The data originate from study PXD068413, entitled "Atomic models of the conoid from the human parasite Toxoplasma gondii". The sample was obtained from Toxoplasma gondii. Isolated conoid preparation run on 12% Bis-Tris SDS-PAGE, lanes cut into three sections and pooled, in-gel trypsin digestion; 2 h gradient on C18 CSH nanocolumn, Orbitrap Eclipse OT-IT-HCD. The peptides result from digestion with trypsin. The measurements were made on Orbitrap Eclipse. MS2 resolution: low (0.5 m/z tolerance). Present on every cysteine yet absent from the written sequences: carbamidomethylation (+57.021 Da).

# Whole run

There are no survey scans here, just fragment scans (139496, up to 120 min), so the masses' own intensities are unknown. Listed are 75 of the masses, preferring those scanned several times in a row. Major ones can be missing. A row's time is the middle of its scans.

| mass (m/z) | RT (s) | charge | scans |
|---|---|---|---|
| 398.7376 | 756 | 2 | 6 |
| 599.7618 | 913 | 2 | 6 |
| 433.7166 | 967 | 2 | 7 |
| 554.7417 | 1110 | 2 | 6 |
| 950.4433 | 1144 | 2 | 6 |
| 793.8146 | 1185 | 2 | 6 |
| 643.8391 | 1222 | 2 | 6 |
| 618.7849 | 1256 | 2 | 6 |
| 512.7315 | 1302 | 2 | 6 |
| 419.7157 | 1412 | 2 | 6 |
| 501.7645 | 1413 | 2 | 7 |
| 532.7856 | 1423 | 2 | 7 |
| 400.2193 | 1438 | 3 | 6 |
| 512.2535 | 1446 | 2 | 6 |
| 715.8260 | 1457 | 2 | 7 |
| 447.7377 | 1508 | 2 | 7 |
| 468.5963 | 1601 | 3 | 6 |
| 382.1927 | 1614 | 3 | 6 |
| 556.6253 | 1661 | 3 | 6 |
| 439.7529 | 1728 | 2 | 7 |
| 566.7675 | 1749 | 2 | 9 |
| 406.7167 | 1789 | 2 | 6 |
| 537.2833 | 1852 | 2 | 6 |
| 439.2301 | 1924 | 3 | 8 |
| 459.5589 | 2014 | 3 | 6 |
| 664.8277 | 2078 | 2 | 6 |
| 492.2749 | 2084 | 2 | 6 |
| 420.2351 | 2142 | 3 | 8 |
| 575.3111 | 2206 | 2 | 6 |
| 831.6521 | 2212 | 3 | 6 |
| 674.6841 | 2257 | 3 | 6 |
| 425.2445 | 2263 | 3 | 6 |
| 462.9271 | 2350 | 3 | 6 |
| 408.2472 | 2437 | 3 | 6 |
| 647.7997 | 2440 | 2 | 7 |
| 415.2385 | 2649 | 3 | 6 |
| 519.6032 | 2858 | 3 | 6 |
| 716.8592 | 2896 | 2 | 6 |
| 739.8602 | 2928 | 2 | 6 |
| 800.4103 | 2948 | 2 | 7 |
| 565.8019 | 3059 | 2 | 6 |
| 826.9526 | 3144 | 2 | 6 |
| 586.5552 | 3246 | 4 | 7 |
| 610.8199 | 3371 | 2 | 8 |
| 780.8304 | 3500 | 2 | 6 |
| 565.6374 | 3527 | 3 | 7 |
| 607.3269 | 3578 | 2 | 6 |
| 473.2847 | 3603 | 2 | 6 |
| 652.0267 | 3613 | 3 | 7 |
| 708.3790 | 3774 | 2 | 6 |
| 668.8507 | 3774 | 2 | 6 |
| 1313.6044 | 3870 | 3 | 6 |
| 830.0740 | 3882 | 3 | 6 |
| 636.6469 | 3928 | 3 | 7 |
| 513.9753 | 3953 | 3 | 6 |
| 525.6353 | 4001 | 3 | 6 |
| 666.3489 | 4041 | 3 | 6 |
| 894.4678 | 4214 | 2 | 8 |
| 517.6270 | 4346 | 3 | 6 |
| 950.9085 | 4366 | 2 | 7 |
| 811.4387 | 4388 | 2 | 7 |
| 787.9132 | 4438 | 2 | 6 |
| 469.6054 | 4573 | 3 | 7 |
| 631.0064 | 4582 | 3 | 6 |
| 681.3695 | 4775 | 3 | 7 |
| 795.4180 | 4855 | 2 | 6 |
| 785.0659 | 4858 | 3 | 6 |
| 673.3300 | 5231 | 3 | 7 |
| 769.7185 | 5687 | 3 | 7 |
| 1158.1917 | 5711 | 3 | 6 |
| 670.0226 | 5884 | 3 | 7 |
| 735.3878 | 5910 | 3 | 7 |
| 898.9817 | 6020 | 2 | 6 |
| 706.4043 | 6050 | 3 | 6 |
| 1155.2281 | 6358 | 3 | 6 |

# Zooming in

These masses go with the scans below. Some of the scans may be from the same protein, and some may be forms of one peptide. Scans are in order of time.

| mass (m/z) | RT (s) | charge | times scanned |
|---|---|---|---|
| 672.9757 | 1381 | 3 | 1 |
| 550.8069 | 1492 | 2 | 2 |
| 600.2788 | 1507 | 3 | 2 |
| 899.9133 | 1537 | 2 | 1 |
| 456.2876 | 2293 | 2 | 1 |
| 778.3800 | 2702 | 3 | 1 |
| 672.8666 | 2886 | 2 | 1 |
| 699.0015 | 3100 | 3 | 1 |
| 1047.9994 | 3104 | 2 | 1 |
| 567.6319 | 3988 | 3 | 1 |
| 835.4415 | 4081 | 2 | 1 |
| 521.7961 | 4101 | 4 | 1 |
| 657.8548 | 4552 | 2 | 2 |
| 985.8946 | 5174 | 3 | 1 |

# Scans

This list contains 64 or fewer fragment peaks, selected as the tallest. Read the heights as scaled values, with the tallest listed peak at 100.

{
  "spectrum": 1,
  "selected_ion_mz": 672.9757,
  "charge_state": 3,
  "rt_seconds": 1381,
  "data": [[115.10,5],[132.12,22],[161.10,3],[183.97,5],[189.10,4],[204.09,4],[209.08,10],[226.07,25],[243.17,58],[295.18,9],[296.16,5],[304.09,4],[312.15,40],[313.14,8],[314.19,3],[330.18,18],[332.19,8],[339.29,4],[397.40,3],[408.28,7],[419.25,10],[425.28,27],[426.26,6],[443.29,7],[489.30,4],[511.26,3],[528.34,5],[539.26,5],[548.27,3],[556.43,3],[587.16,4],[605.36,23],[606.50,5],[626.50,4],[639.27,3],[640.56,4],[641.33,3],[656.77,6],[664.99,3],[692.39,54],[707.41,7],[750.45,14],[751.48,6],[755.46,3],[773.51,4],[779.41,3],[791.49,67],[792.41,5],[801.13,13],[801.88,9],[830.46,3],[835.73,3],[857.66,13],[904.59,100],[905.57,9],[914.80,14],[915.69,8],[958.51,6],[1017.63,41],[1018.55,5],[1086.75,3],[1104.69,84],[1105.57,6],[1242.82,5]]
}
Fragment ions: y4 (489.30); y13++ (750.45); y14++ +T (801.13); y15++ +L (857.66); y16++ +D (914.80); y17++ +S (958.51); b2 +TS (189.10); b3 +D (304.09); b4++ +L (209.08); b6 +TS (605.36); a2 (161.10); a8 (779.41); b6 isotope (606.50)
Putative IDs:
  TSDLTSTTYEEGQDGTRR	fairly high
From: Cupin domain-containing protein (TGME49_213040, S8F8V9)

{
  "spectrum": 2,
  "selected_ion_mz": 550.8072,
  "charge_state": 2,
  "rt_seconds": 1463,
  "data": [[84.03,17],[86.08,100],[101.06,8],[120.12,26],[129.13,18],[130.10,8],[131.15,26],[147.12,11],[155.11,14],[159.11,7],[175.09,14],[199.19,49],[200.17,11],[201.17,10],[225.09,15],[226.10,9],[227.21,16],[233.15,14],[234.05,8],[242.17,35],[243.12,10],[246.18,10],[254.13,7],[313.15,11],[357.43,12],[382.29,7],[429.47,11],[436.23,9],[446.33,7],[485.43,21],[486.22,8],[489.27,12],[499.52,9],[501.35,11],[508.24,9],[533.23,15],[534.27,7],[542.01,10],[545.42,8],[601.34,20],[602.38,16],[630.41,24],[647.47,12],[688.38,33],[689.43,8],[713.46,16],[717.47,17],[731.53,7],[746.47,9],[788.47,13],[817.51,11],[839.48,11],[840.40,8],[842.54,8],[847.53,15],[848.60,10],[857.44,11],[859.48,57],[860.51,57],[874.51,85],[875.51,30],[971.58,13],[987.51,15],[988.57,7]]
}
Fragment ions: y1 +R (175.09); y4 +SAL (446.33); y5 +S (533.23); y6 +P (630.41); y7 +S (717.47); y8 +A (788.47); y9 +A (859.48); y10 +Q (987.51); b2 +LQ (242.17); b3 +A (313.15); y9-NH3 (842.54); b2-NH3 (225.09); p-H2O++ (542.01); y10 isotope (988.57)
Putative IDs:
  LQAASPSSALR	high
From: Cupin domain-containing protein (TGME49_213040, S8F8V9)

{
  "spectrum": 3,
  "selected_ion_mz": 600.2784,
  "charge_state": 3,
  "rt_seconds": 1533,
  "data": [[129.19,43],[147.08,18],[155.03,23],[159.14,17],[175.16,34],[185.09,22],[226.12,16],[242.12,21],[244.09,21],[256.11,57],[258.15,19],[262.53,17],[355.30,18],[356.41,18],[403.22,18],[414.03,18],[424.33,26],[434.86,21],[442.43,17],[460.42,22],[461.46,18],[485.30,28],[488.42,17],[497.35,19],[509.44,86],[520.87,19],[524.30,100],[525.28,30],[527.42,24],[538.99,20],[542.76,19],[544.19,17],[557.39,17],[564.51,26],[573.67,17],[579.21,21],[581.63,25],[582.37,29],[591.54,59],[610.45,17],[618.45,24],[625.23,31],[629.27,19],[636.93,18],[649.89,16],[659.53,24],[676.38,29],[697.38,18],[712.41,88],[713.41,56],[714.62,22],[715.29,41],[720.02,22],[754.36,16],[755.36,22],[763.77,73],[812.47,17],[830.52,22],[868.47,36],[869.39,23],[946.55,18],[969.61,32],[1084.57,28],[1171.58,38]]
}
Fragment ions: y1 +R (175.16); y4 +PHD (524.30); y5 +T (625.23); y6 +S (712.41); y8 +GV (868.47); y8++ (434.86); y9 +T (969.61); y9++ (485.30); y10 +D (1084.57); y10++ (542.76); y11 +S (1171.58); y15++ (763.77); y15+++ (509.44); b2 +AS (159.14); b9 (830.52); b12++ +TGV (544.19); b16++ (755.36); b3-H2O (256.11); b8-H2O (697.38); b8 or y14++ (715.29); y4 isotope (525.28); y8 isotope (869.39)
Putative IDs:
  ASDPGSLSDTGVSTPHDR	high
From: Cupin domain-containing protein (TGME49_213040, S8F8V9)

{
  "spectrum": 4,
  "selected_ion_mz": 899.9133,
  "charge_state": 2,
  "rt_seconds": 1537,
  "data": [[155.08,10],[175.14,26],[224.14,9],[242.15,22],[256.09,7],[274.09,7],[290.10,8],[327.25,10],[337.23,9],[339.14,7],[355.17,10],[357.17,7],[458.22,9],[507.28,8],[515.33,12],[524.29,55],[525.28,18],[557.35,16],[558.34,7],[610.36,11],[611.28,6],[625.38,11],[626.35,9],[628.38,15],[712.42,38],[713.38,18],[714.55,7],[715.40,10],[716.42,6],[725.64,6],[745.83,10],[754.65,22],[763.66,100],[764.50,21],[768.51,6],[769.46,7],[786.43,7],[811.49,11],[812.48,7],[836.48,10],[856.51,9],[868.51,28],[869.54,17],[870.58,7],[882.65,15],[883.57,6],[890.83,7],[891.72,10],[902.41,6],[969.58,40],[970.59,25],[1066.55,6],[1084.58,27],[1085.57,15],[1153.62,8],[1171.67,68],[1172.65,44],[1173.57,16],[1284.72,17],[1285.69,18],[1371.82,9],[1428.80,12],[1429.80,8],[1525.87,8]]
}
The same neutral mass as scan 3, in a different charge state and at about the same time. Shared peaks include scan 3's y4, y5, y6, y8, y9, y10, y11 and y15++.
Fragment ions: y1 +R (175.14); y2 +D (290.10); y4 +PH (524.29); y5 +T (625.38); y6 +S (712.42); y7 +V (811.49); y8 +G (868.51); y9 +T (969.58); y10 +D (1084.58); y11 +S (1171.67); y12 +L (1284.72); y13 +S (1371.82); y14 +G (1428.80); y15 +P (1525.87); y15++ (763.66); b3 +ASD (274.09); b6 +PGS (515.33); b7 +L (628.38); b8 +S (715.40); y4-NH3 (507.28); y10-H2O (1066.55); y11-H2O (1153.62); b3-H2O (256.09); b7-H2O (610.36); y4 isotope (525.28); y6 isotope (713.38); y8 isotope (869.54); y9 isotope (970.59); y10 isotope (1085.57); y11 isotope (1172.65); y14 isotope (1429.80)
Putative IDs:
  ASDPGSLSDTGVSTPHDR	high
From: Cupin domain-containing protein (TGME49_213040, S8F8V9)

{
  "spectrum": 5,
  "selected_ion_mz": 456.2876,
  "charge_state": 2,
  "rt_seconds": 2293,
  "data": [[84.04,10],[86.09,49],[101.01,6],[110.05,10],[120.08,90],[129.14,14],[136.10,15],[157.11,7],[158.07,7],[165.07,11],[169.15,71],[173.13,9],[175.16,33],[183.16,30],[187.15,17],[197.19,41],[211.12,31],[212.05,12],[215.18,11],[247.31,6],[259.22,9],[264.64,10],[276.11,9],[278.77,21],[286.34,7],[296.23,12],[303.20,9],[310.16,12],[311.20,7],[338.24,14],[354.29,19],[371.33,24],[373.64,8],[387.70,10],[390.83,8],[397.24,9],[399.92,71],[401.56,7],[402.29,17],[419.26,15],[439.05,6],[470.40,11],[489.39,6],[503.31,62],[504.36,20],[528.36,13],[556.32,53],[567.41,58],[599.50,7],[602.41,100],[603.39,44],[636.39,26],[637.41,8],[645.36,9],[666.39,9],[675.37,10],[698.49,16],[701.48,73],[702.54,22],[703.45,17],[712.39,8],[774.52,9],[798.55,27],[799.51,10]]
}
Fragment ions: y1 +R (175.16); y3 +GA (303.20); y4 +V (402.29); y5 +T (503.31); y6 +V (602.41); y7 +V (701.48); y8 +P (798.55); y8++ (399.92); b2 +LP (211.12); b3 +V (310.16); b7 (666.39); y1-H2O (157.11); y8-H2O++ (390.83); a2 (183.16); y5 isotope (504.36); y6 isotope (603.39); y7 isotope (702.54); y8 isotope (799.51)
Putative IDs:
  LPVVTVGAR	high
From: Cupin domain-containing protein (TGME49_213040, S8F8V9)

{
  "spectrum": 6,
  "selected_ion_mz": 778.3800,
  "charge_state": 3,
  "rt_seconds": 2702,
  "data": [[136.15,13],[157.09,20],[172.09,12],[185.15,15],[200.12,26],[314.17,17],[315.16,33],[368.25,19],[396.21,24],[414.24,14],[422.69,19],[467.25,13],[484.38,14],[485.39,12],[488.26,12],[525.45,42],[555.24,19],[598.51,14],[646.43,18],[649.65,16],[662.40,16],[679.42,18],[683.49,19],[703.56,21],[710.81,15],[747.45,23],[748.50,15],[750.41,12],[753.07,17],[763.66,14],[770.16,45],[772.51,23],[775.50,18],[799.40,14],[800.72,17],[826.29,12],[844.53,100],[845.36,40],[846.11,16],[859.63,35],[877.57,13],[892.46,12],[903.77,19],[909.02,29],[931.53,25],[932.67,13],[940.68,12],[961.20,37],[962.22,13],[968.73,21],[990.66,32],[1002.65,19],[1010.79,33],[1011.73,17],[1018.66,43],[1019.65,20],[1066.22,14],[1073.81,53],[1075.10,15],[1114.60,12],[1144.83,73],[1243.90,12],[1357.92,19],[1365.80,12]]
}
Fragment ions: y4 (488.26); y6 +SA (646.43); y7 +T (747.45); y8 +P (844.53); y9 +S (931.53); y10 +S (1018.66); y13 +PSY (1365.80); y13++ (683.49); b3++ +VDK (172.09); b4 +A (414.24); b6 +PS (598.51); y17-H2O++ (859.63); b4-H2O (396.21); a3 (315.16); p-H2O+++ (772.51); Y immonium (136.15); y8 isotope (845.36); y9 isotope (932.67); y10 isotope (1019.65)
Putative IDs:
  VDKAPSPSDAPSYSSPTSAIAER	fairly high
From: Cupin domain-containing protein (TGME49_213040, S8F8V9)

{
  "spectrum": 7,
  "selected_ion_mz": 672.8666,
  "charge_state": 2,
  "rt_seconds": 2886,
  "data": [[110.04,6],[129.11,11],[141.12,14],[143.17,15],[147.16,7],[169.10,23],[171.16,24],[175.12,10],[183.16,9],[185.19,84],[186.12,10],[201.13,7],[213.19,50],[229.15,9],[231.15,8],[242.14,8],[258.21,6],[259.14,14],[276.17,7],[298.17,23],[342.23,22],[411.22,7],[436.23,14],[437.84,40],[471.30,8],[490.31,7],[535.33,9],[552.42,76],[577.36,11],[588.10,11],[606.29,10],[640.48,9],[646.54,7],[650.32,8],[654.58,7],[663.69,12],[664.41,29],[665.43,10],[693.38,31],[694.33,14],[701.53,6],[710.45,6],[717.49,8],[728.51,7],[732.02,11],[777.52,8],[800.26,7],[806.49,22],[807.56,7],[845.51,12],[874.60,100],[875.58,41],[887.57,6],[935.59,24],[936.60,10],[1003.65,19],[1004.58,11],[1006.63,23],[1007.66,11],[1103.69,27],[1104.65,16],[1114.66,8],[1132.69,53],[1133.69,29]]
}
Fragment ions: y1 +K (147.16); y2 +E (276.17); y4 +TL (490.31); y5 +S (577.36); y6 +S (664.41); y7 +I (777.52); y8 +P (874.60); y8++ (437.84); y9 +E (1003.65); y10 +E (1132.69); b2 +LV (213.19); b3 +E (342.23); b4 +E (471.30); y1-H2O (129.11); y2-H2O (258.21); y2-NH3 (259.14); y6-H2O (646.54); y10-H2O (1114.66); a2 (185.19); y6 isotope (665.43); y8 isotope (875.58); y9 isotope (1004.58); y10 isotope (1133.69)
Putative IDs:
  LVEEPISSTLEK	high
From: Cupin domain-containing protein (TGME49_213040, S8F8V9)

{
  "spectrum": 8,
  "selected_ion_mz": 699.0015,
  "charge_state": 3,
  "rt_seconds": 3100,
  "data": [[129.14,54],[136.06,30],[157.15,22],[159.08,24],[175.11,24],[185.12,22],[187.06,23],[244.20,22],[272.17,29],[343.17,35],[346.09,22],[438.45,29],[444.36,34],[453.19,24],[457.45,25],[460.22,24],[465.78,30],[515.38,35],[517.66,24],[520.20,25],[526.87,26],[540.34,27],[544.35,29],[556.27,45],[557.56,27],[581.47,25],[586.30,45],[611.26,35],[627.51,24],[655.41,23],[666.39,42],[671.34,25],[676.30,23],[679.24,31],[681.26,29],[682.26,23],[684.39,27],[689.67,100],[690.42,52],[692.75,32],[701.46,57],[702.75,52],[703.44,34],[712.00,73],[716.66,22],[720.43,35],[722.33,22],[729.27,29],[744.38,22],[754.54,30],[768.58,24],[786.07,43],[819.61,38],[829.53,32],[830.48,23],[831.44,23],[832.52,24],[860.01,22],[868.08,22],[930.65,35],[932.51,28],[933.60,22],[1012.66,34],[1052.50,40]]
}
Fragment ions: y1 +R (175.11); y3 +PA (343.17); y4 +T (444.36); y5 +A (515.38); y7 +DA (701.46); y8 +Q (829.53); y9 +T (930.65); y9++ (465.78); y15++ (712.00); y18++ +GPS (832.52); b3 +DVG (272.17); b12 (1052.50); b12++ (526.87); y1-H2O (157.15); y7-NH3 (684.39); b19-H2O++ (868.08); a3 (244.20)
Putative IDs:
  DVGCGPSPPGGALTQDAATPAR	high
From: Cupin domain-containing protein (TGME49_213040, S8F8V9)

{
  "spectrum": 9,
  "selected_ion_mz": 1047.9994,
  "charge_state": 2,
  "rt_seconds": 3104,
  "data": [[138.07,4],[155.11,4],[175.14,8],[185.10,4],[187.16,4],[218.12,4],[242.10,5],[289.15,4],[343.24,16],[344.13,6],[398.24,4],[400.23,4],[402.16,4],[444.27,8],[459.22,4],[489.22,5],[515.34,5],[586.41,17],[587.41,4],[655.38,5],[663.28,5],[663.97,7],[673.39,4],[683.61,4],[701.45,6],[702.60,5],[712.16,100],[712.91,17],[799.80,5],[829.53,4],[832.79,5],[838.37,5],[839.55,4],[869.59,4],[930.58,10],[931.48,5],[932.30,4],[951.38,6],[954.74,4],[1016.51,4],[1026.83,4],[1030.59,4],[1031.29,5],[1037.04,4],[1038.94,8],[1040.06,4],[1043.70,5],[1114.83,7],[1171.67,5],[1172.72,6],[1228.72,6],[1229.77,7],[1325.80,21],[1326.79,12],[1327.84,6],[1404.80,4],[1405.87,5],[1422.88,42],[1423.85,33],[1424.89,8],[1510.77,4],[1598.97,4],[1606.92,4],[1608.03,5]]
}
Same neutral mass as scan 8, at another charge and at about the same time. The peaks in common include scan 8's y1, y3, y4, y5, y7, y8, y9 and y15++.
Fragment ions: y1 +R (175.14); y3 +PA (343.24); y4 +T (444.27); y5 +A (515.34); y7 +DA (701.45); y8 +Q (829.53); y9 +T (930.58); y10 +L (1043.70); y11 +A (1114.83); y12 +G (1171.67); y13 +G (1228.72); y14 +P (1325.80); y15 +P (1422.88); y15++ (712.16); y17 +PS (1606.92); b5 (489.22); b7 +PS (673.39); y15-H2O (1404.80); y15-NH3 (1405.87); b7-H2O (655.38); a2 (187.16); y6 or b6 (586.41); p-H2O++ (1038.94); y9 isotope (931.48); y14 isotope (1326.79); y15 isotope (1423.85); y17 isotope (1608.03)
Putative IDs:
  DVGCGPSPPGGALTQDAATPAR	high
From: Cupin domain-containing protein (TGME49_213040, S8F8V9)

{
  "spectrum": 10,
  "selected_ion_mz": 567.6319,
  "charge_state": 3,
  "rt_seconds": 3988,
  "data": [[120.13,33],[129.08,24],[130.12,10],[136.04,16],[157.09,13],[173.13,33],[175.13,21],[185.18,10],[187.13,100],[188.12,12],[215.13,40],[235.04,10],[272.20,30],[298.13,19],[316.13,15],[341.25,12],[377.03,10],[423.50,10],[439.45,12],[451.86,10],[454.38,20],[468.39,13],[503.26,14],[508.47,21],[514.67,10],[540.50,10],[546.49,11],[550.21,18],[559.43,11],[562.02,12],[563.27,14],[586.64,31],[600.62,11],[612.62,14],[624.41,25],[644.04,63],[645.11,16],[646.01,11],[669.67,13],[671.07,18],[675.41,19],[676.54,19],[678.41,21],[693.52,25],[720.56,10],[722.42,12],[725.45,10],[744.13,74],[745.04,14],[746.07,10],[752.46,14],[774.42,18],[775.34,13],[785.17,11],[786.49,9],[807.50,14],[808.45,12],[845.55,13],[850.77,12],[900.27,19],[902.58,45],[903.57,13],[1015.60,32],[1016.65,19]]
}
Fragment ions: y6 (675.41); y7 +V (774.42); y8 +A (845.55); y8++ (423.50); y9 +G (902.58); y9++ (451.86); y10 +L (1015.60); y10++ (508.47); y12++ +GV (586.64); y13++ +D (644.04); y14++ +V (693.52); y15++ +T (744.13); b2 +DV (215.13); b3 +T (316.13); a2 (187.13); y9 isotope (903.57); y10 isotope (1016.65)
Putative IDs:
  DVTVDGVLGAVGGREEK	high
From: Cupin domain-containing protein (TGME49_213040, S8F8V9)

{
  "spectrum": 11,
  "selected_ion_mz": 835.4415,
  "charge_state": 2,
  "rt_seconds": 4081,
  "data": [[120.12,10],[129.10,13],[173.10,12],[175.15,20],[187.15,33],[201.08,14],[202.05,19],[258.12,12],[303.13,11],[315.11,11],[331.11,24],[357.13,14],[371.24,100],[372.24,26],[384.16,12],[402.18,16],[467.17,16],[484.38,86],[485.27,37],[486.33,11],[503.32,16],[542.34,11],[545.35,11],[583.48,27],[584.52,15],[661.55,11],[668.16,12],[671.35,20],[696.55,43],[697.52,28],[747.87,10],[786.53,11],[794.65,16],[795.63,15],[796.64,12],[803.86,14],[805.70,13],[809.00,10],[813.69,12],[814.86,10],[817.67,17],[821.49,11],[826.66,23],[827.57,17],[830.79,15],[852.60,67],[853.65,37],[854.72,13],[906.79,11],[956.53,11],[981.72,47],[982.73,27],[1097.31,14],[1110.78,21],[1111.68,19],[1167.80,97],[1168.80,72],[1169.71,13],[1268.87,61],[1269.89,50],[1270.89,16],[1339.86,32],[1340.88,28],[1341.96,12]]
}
Fragment ions: y1 +R (175.15); y3 +PV (371.24); y4 +L (484.38); y5 +V (583.48); y6 +L (696.55); y7 +V (795.63); y8 +G (852.60); y9 +E (981.72); y10 +E (1110.78); y11 +G (1167.80); y12 +T (1268.87); y13 +A (1339.86); b3 +SGG (202.05); b4 +E (331.11); b5 +A (402.18); b6 +T (503.32); b5-H2O (384.16); b7-H2O (542.34); b8-H2O (671.35); b11-H2O (956.53); a4 (303.13); p-H2O++ (826.66); y3 isotope (372.24); y4 isotope (485.27); y8 isotope (853.65); y9 isotope (982.73); y10 isotope (1111.68); y11 isotope (1168.80); y12 isotope (1269.89); y13 isotope (1340.88)
Putative IDs:
  SGGEATGEEGVLVLPVR	high
From: Cupin domain-containing protein (TGME49_213040, S8F8V9)

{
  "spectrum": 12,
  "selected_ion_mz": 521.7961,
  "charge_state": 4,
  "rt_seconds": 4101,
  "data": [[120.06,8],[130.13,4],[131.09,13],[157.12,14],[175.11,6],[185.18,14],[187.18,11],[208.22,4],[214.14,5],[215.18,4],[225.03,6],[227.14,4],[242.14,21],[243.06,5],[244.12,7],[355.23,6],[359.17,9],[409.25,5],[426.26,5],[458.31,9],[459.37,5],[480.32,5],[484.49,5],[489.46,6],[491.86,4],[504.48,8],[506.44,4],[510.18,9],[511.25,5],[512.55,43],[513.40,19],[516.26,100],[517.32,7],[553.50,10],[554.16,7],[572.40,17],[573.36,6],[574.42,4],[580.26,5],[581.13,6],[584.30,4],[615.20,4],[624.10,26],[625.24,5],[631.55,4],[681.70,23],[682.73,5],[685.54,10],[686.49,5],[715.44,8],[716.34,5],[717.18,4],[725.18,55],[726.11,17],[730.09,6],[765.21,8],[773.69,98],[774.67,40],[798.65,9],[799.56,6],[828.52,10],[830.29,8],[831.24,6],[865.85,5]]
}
Fragment ions: y1 +R (175.11); y3 +SP (359.17); y5 +PP (553.50); y11++ (624.10); y12++ +D (681.70); y13++ +S (725.18); y14++ +P (773.69); y14+++ (516.26); y15++ +L (830.29); b2 +LQ (242.14); b4 +LA (426.26); y1-H2O (157.12); b4-NH3 (409.25); a2 (214.14)
Putative IDs:
  LQLALPSDSSLHLRPPSPR	high
From: Cupin domain-containing protein (TGME49_213040, S8F8V9)

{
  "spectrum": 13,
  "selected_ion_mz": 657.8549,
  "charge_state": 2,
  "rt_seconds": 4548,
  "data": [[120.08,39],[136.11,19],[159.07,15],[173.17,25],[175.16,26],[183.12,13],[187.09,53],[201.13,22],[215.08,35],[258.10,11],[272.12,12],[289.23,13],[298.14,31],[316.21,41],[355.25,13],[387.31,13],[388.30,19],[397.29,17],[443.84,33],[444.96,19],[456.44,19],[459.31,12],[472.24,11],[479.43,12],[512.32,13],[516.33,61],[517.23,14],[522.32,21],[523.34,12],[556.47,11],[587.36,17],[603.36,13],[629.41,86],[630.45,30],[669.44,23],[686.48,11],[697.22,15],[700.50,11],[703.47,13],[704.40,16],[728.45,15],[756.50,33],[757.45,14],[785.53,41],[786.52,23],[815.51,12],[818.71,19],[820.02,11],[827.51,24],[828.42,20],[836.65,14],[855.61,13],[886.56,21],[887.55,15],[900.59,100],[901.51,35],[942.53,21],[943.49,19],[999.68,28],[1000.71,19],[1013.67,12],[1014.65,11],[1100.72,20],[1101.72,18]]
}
Compared with scan 10, this peptide measures about 386.18 Da lighter. The peaks in common include scan 10's b2 and b3. Moved by the same mass: scan 10's y6 to 289.23 (y3 here), y7 to 388.30 (y4 here), y8 to 459.31 (y5 here), y9 to 516.33 (y6 here), y10 to 629.41 (y7 here).
Fragment ions: y1 +R (175.16); y3 +GG (289.23); y4 +V (388.30); y5 +A (459.31); y6 +G (516.33); y7 +L (629.41); y8 +V (728.45); y9 +G (785.53); y10 +D (900.59); y11 +V (999.68); y12 +T (1100.72); b2 +DV (215.08); b3 +T (316.21); b6 +VDG (587.36); b7 +V (686.48); b3-H2O (298.14); b4-H2O (397.29); b5-H2O (512.32); a2 (187.09); a4 (387.31); y6 isotope (517.23); y7 isotope (630.45); y9 isotope (786.52); y10 isotope (901.51); y11 isotope (1000.71); y12 isotope (1101.72)
Putative IDs:
  DVTVDGVLGAVGGR	high
From: Cupin domain-containing protein (TGME49_213040, S8F8V9)

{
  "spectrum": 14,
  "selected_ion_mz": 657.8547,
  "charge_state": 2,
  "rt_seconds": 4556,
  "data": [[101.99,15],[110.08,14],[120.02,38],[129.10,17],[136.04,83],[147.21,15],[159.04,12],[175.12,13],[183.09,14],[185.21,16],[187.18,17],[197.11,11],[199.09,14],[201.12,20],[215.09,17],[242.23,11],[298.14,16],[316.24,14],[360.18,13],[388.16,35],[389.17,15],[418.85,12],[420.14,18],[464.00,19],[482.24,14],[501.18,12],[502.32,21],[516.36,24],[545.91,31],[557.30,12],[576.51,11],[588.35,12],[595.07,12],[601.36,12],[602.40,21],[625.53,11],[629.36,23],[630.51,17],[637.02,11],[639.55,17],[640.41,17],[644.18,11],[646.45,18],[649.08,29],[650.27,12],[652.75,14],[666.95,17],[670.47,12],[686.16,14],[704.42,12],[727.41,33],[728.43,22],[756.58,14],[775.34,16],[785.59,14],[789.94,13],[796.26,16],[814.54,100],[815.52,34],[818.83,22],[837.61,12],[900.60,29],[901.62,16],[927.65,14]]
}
The same precursor as scan 13 and at about the same time. Recurring here: that scan's b3, y1, y4, y6, y7, y8, y9 and y10.
Fragment ions: y1 +R (175.12); y4 +VGG (388.16); y6 +GA (516.36); y7 +L (629.36); y8 +V (728.43); y9 +G (785.59); y10 +D (900.60); b2 +DV (215.09); b3 +T (316.24); b2-H2O (197.11); b3-H2O (298.14); a2 (187.18); a5 (502.32); p-H2O++ (649.08); y10 isotope (901.62)
Putative IDs:
  DVTVDGVLGAVGGR	high
From: Cupin domain-containing protein (TGME49_213040, S8F8V9)

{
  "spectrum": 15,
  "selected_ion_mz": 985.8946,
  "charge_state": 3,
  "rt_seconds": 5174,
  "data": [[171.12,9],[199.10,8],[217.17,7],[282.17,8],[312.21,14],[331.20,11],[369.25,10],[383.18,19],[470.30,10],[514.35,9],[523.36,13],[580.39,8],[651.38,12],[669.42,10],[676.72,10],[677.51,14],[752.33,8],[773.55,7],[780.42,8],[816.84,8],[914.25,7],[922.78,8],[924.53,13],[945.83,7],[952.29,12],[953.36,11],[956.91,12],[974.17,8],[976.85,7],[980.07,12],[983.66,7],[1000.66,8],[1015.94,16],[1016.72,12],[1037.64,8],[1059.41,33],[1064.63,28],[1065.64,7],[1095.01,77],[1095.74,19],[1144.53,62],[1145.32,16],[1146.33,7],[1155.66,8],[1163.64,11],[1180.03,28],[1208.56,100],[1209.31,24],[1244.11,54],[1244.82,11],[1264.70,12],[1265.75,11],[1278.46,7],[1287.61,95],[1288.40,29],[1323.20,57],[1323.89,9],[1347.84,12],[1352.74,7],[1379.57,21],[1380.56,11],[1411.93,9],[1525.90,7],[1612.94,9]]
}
Fragment ions: y9 (924.53); y10 +L (1037.64); y15++ (816.84); y17++ +VL (922.78); y19++ +GE (1015.94); y19+++ (677.51); y20++ +S (1059.41); y21++ +A (1095.01); y22++ +V (1144.53); y23++ +A (1180.03); y24++ +G (1208.56); y25++ +A (1244.11); y26++ +S (1287.61); y27++ +A (1323.20); y28++ +L (1379.57); y29+++ +P (952.29); b2 +TP (199.10); b3 +L (312.21); b4 +A (383.18); b5 +S (470.30); b8 +AGA (669.42); b12 (983.66); b6-H2O (523.36); b7-H2O (580.39); b8-H2O (651.38); a2 (171.12); p-H2O+++ (980.07)
Putative IDs:
  TPLASAGAVASGEVLERPLVLPPAVASVQR	high
From: Cupin domain-containing protein (TGME49_213040, S8F8V9)

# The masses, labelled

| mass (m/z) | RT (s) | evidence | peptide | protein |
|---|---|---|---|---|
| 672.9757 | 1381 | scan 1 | TSDLTSTTYEEGQDGTRR | Cupin domain-containing protein (S8F8V9) |
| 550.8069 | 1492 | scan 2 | LQAASPSSALR | Cupin domain-containing protein (S8F8V9) |
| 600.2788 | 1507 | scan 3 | ASDPGSLSDTGVSTPHDR | Cupin domain-containing protein (S8F8V9) |
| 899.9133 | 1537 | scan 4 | ASDPGSLSDTGVSTPHDR | Cupin domain-containing protein (S8F8V9) |
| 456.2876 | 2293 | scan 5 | LPVVTVGAR | Cupin domain-containing protein (S8F8V9) |
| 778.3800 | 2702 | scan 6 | VDKAPSPSDAPSYSSPTSAIAER | Cupin domain-containing protein (S8F8V9) |
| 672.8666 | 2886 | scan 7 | LVEEPISSTLEK | Cupin domain-containing protein (S8F8V9) |
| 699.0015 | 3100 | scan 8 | DVGCGPSPPGGALTQDAATPAR | Cupin domain-containing protein (S8F8V9) |
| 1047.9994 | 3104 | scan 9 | DVGCGPSPPGGALTQDAATPAR | Cupin domain-containing protein (S8F8V9) |
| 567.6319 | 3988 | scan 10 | DVTVDGVLGAVGGREEK | Cupin domain-containing protein (S8F8V9) |
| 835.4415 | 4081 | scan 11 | SGGEATGEEGVLVLPVR | Cupin domain-containing protein (S8F8V9) |
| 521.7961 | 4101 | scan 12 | LQLALPSDSSLHLRPPSPR | Cupin domain-containing protein (S8F8V9) |
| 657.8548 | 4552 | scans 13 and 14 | DVTVDGVLGAVGGR | Cupin domain-containing protein (S8F8V9) |
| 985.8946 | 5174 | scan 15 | TPLASAGAVASGEVLERPLVLPPAVASVQR | Cupin domain-containing protein (S8F8V9) |

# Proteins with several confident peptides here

- Scans 1, 2, 3, 4, 5, 6, 7, 8, 9, 10, 11, 12, 13, 14 and 15: 12 peptides of Cupin domain-containing protein (TGME49_213040, S8F8V9). These scans cover residues 991-1008, 1055-1065, 1192-1214, 1270-1340, 1374-1394, 1482-1498, 1543-1559 and 1692-1709 of its 1825 residues.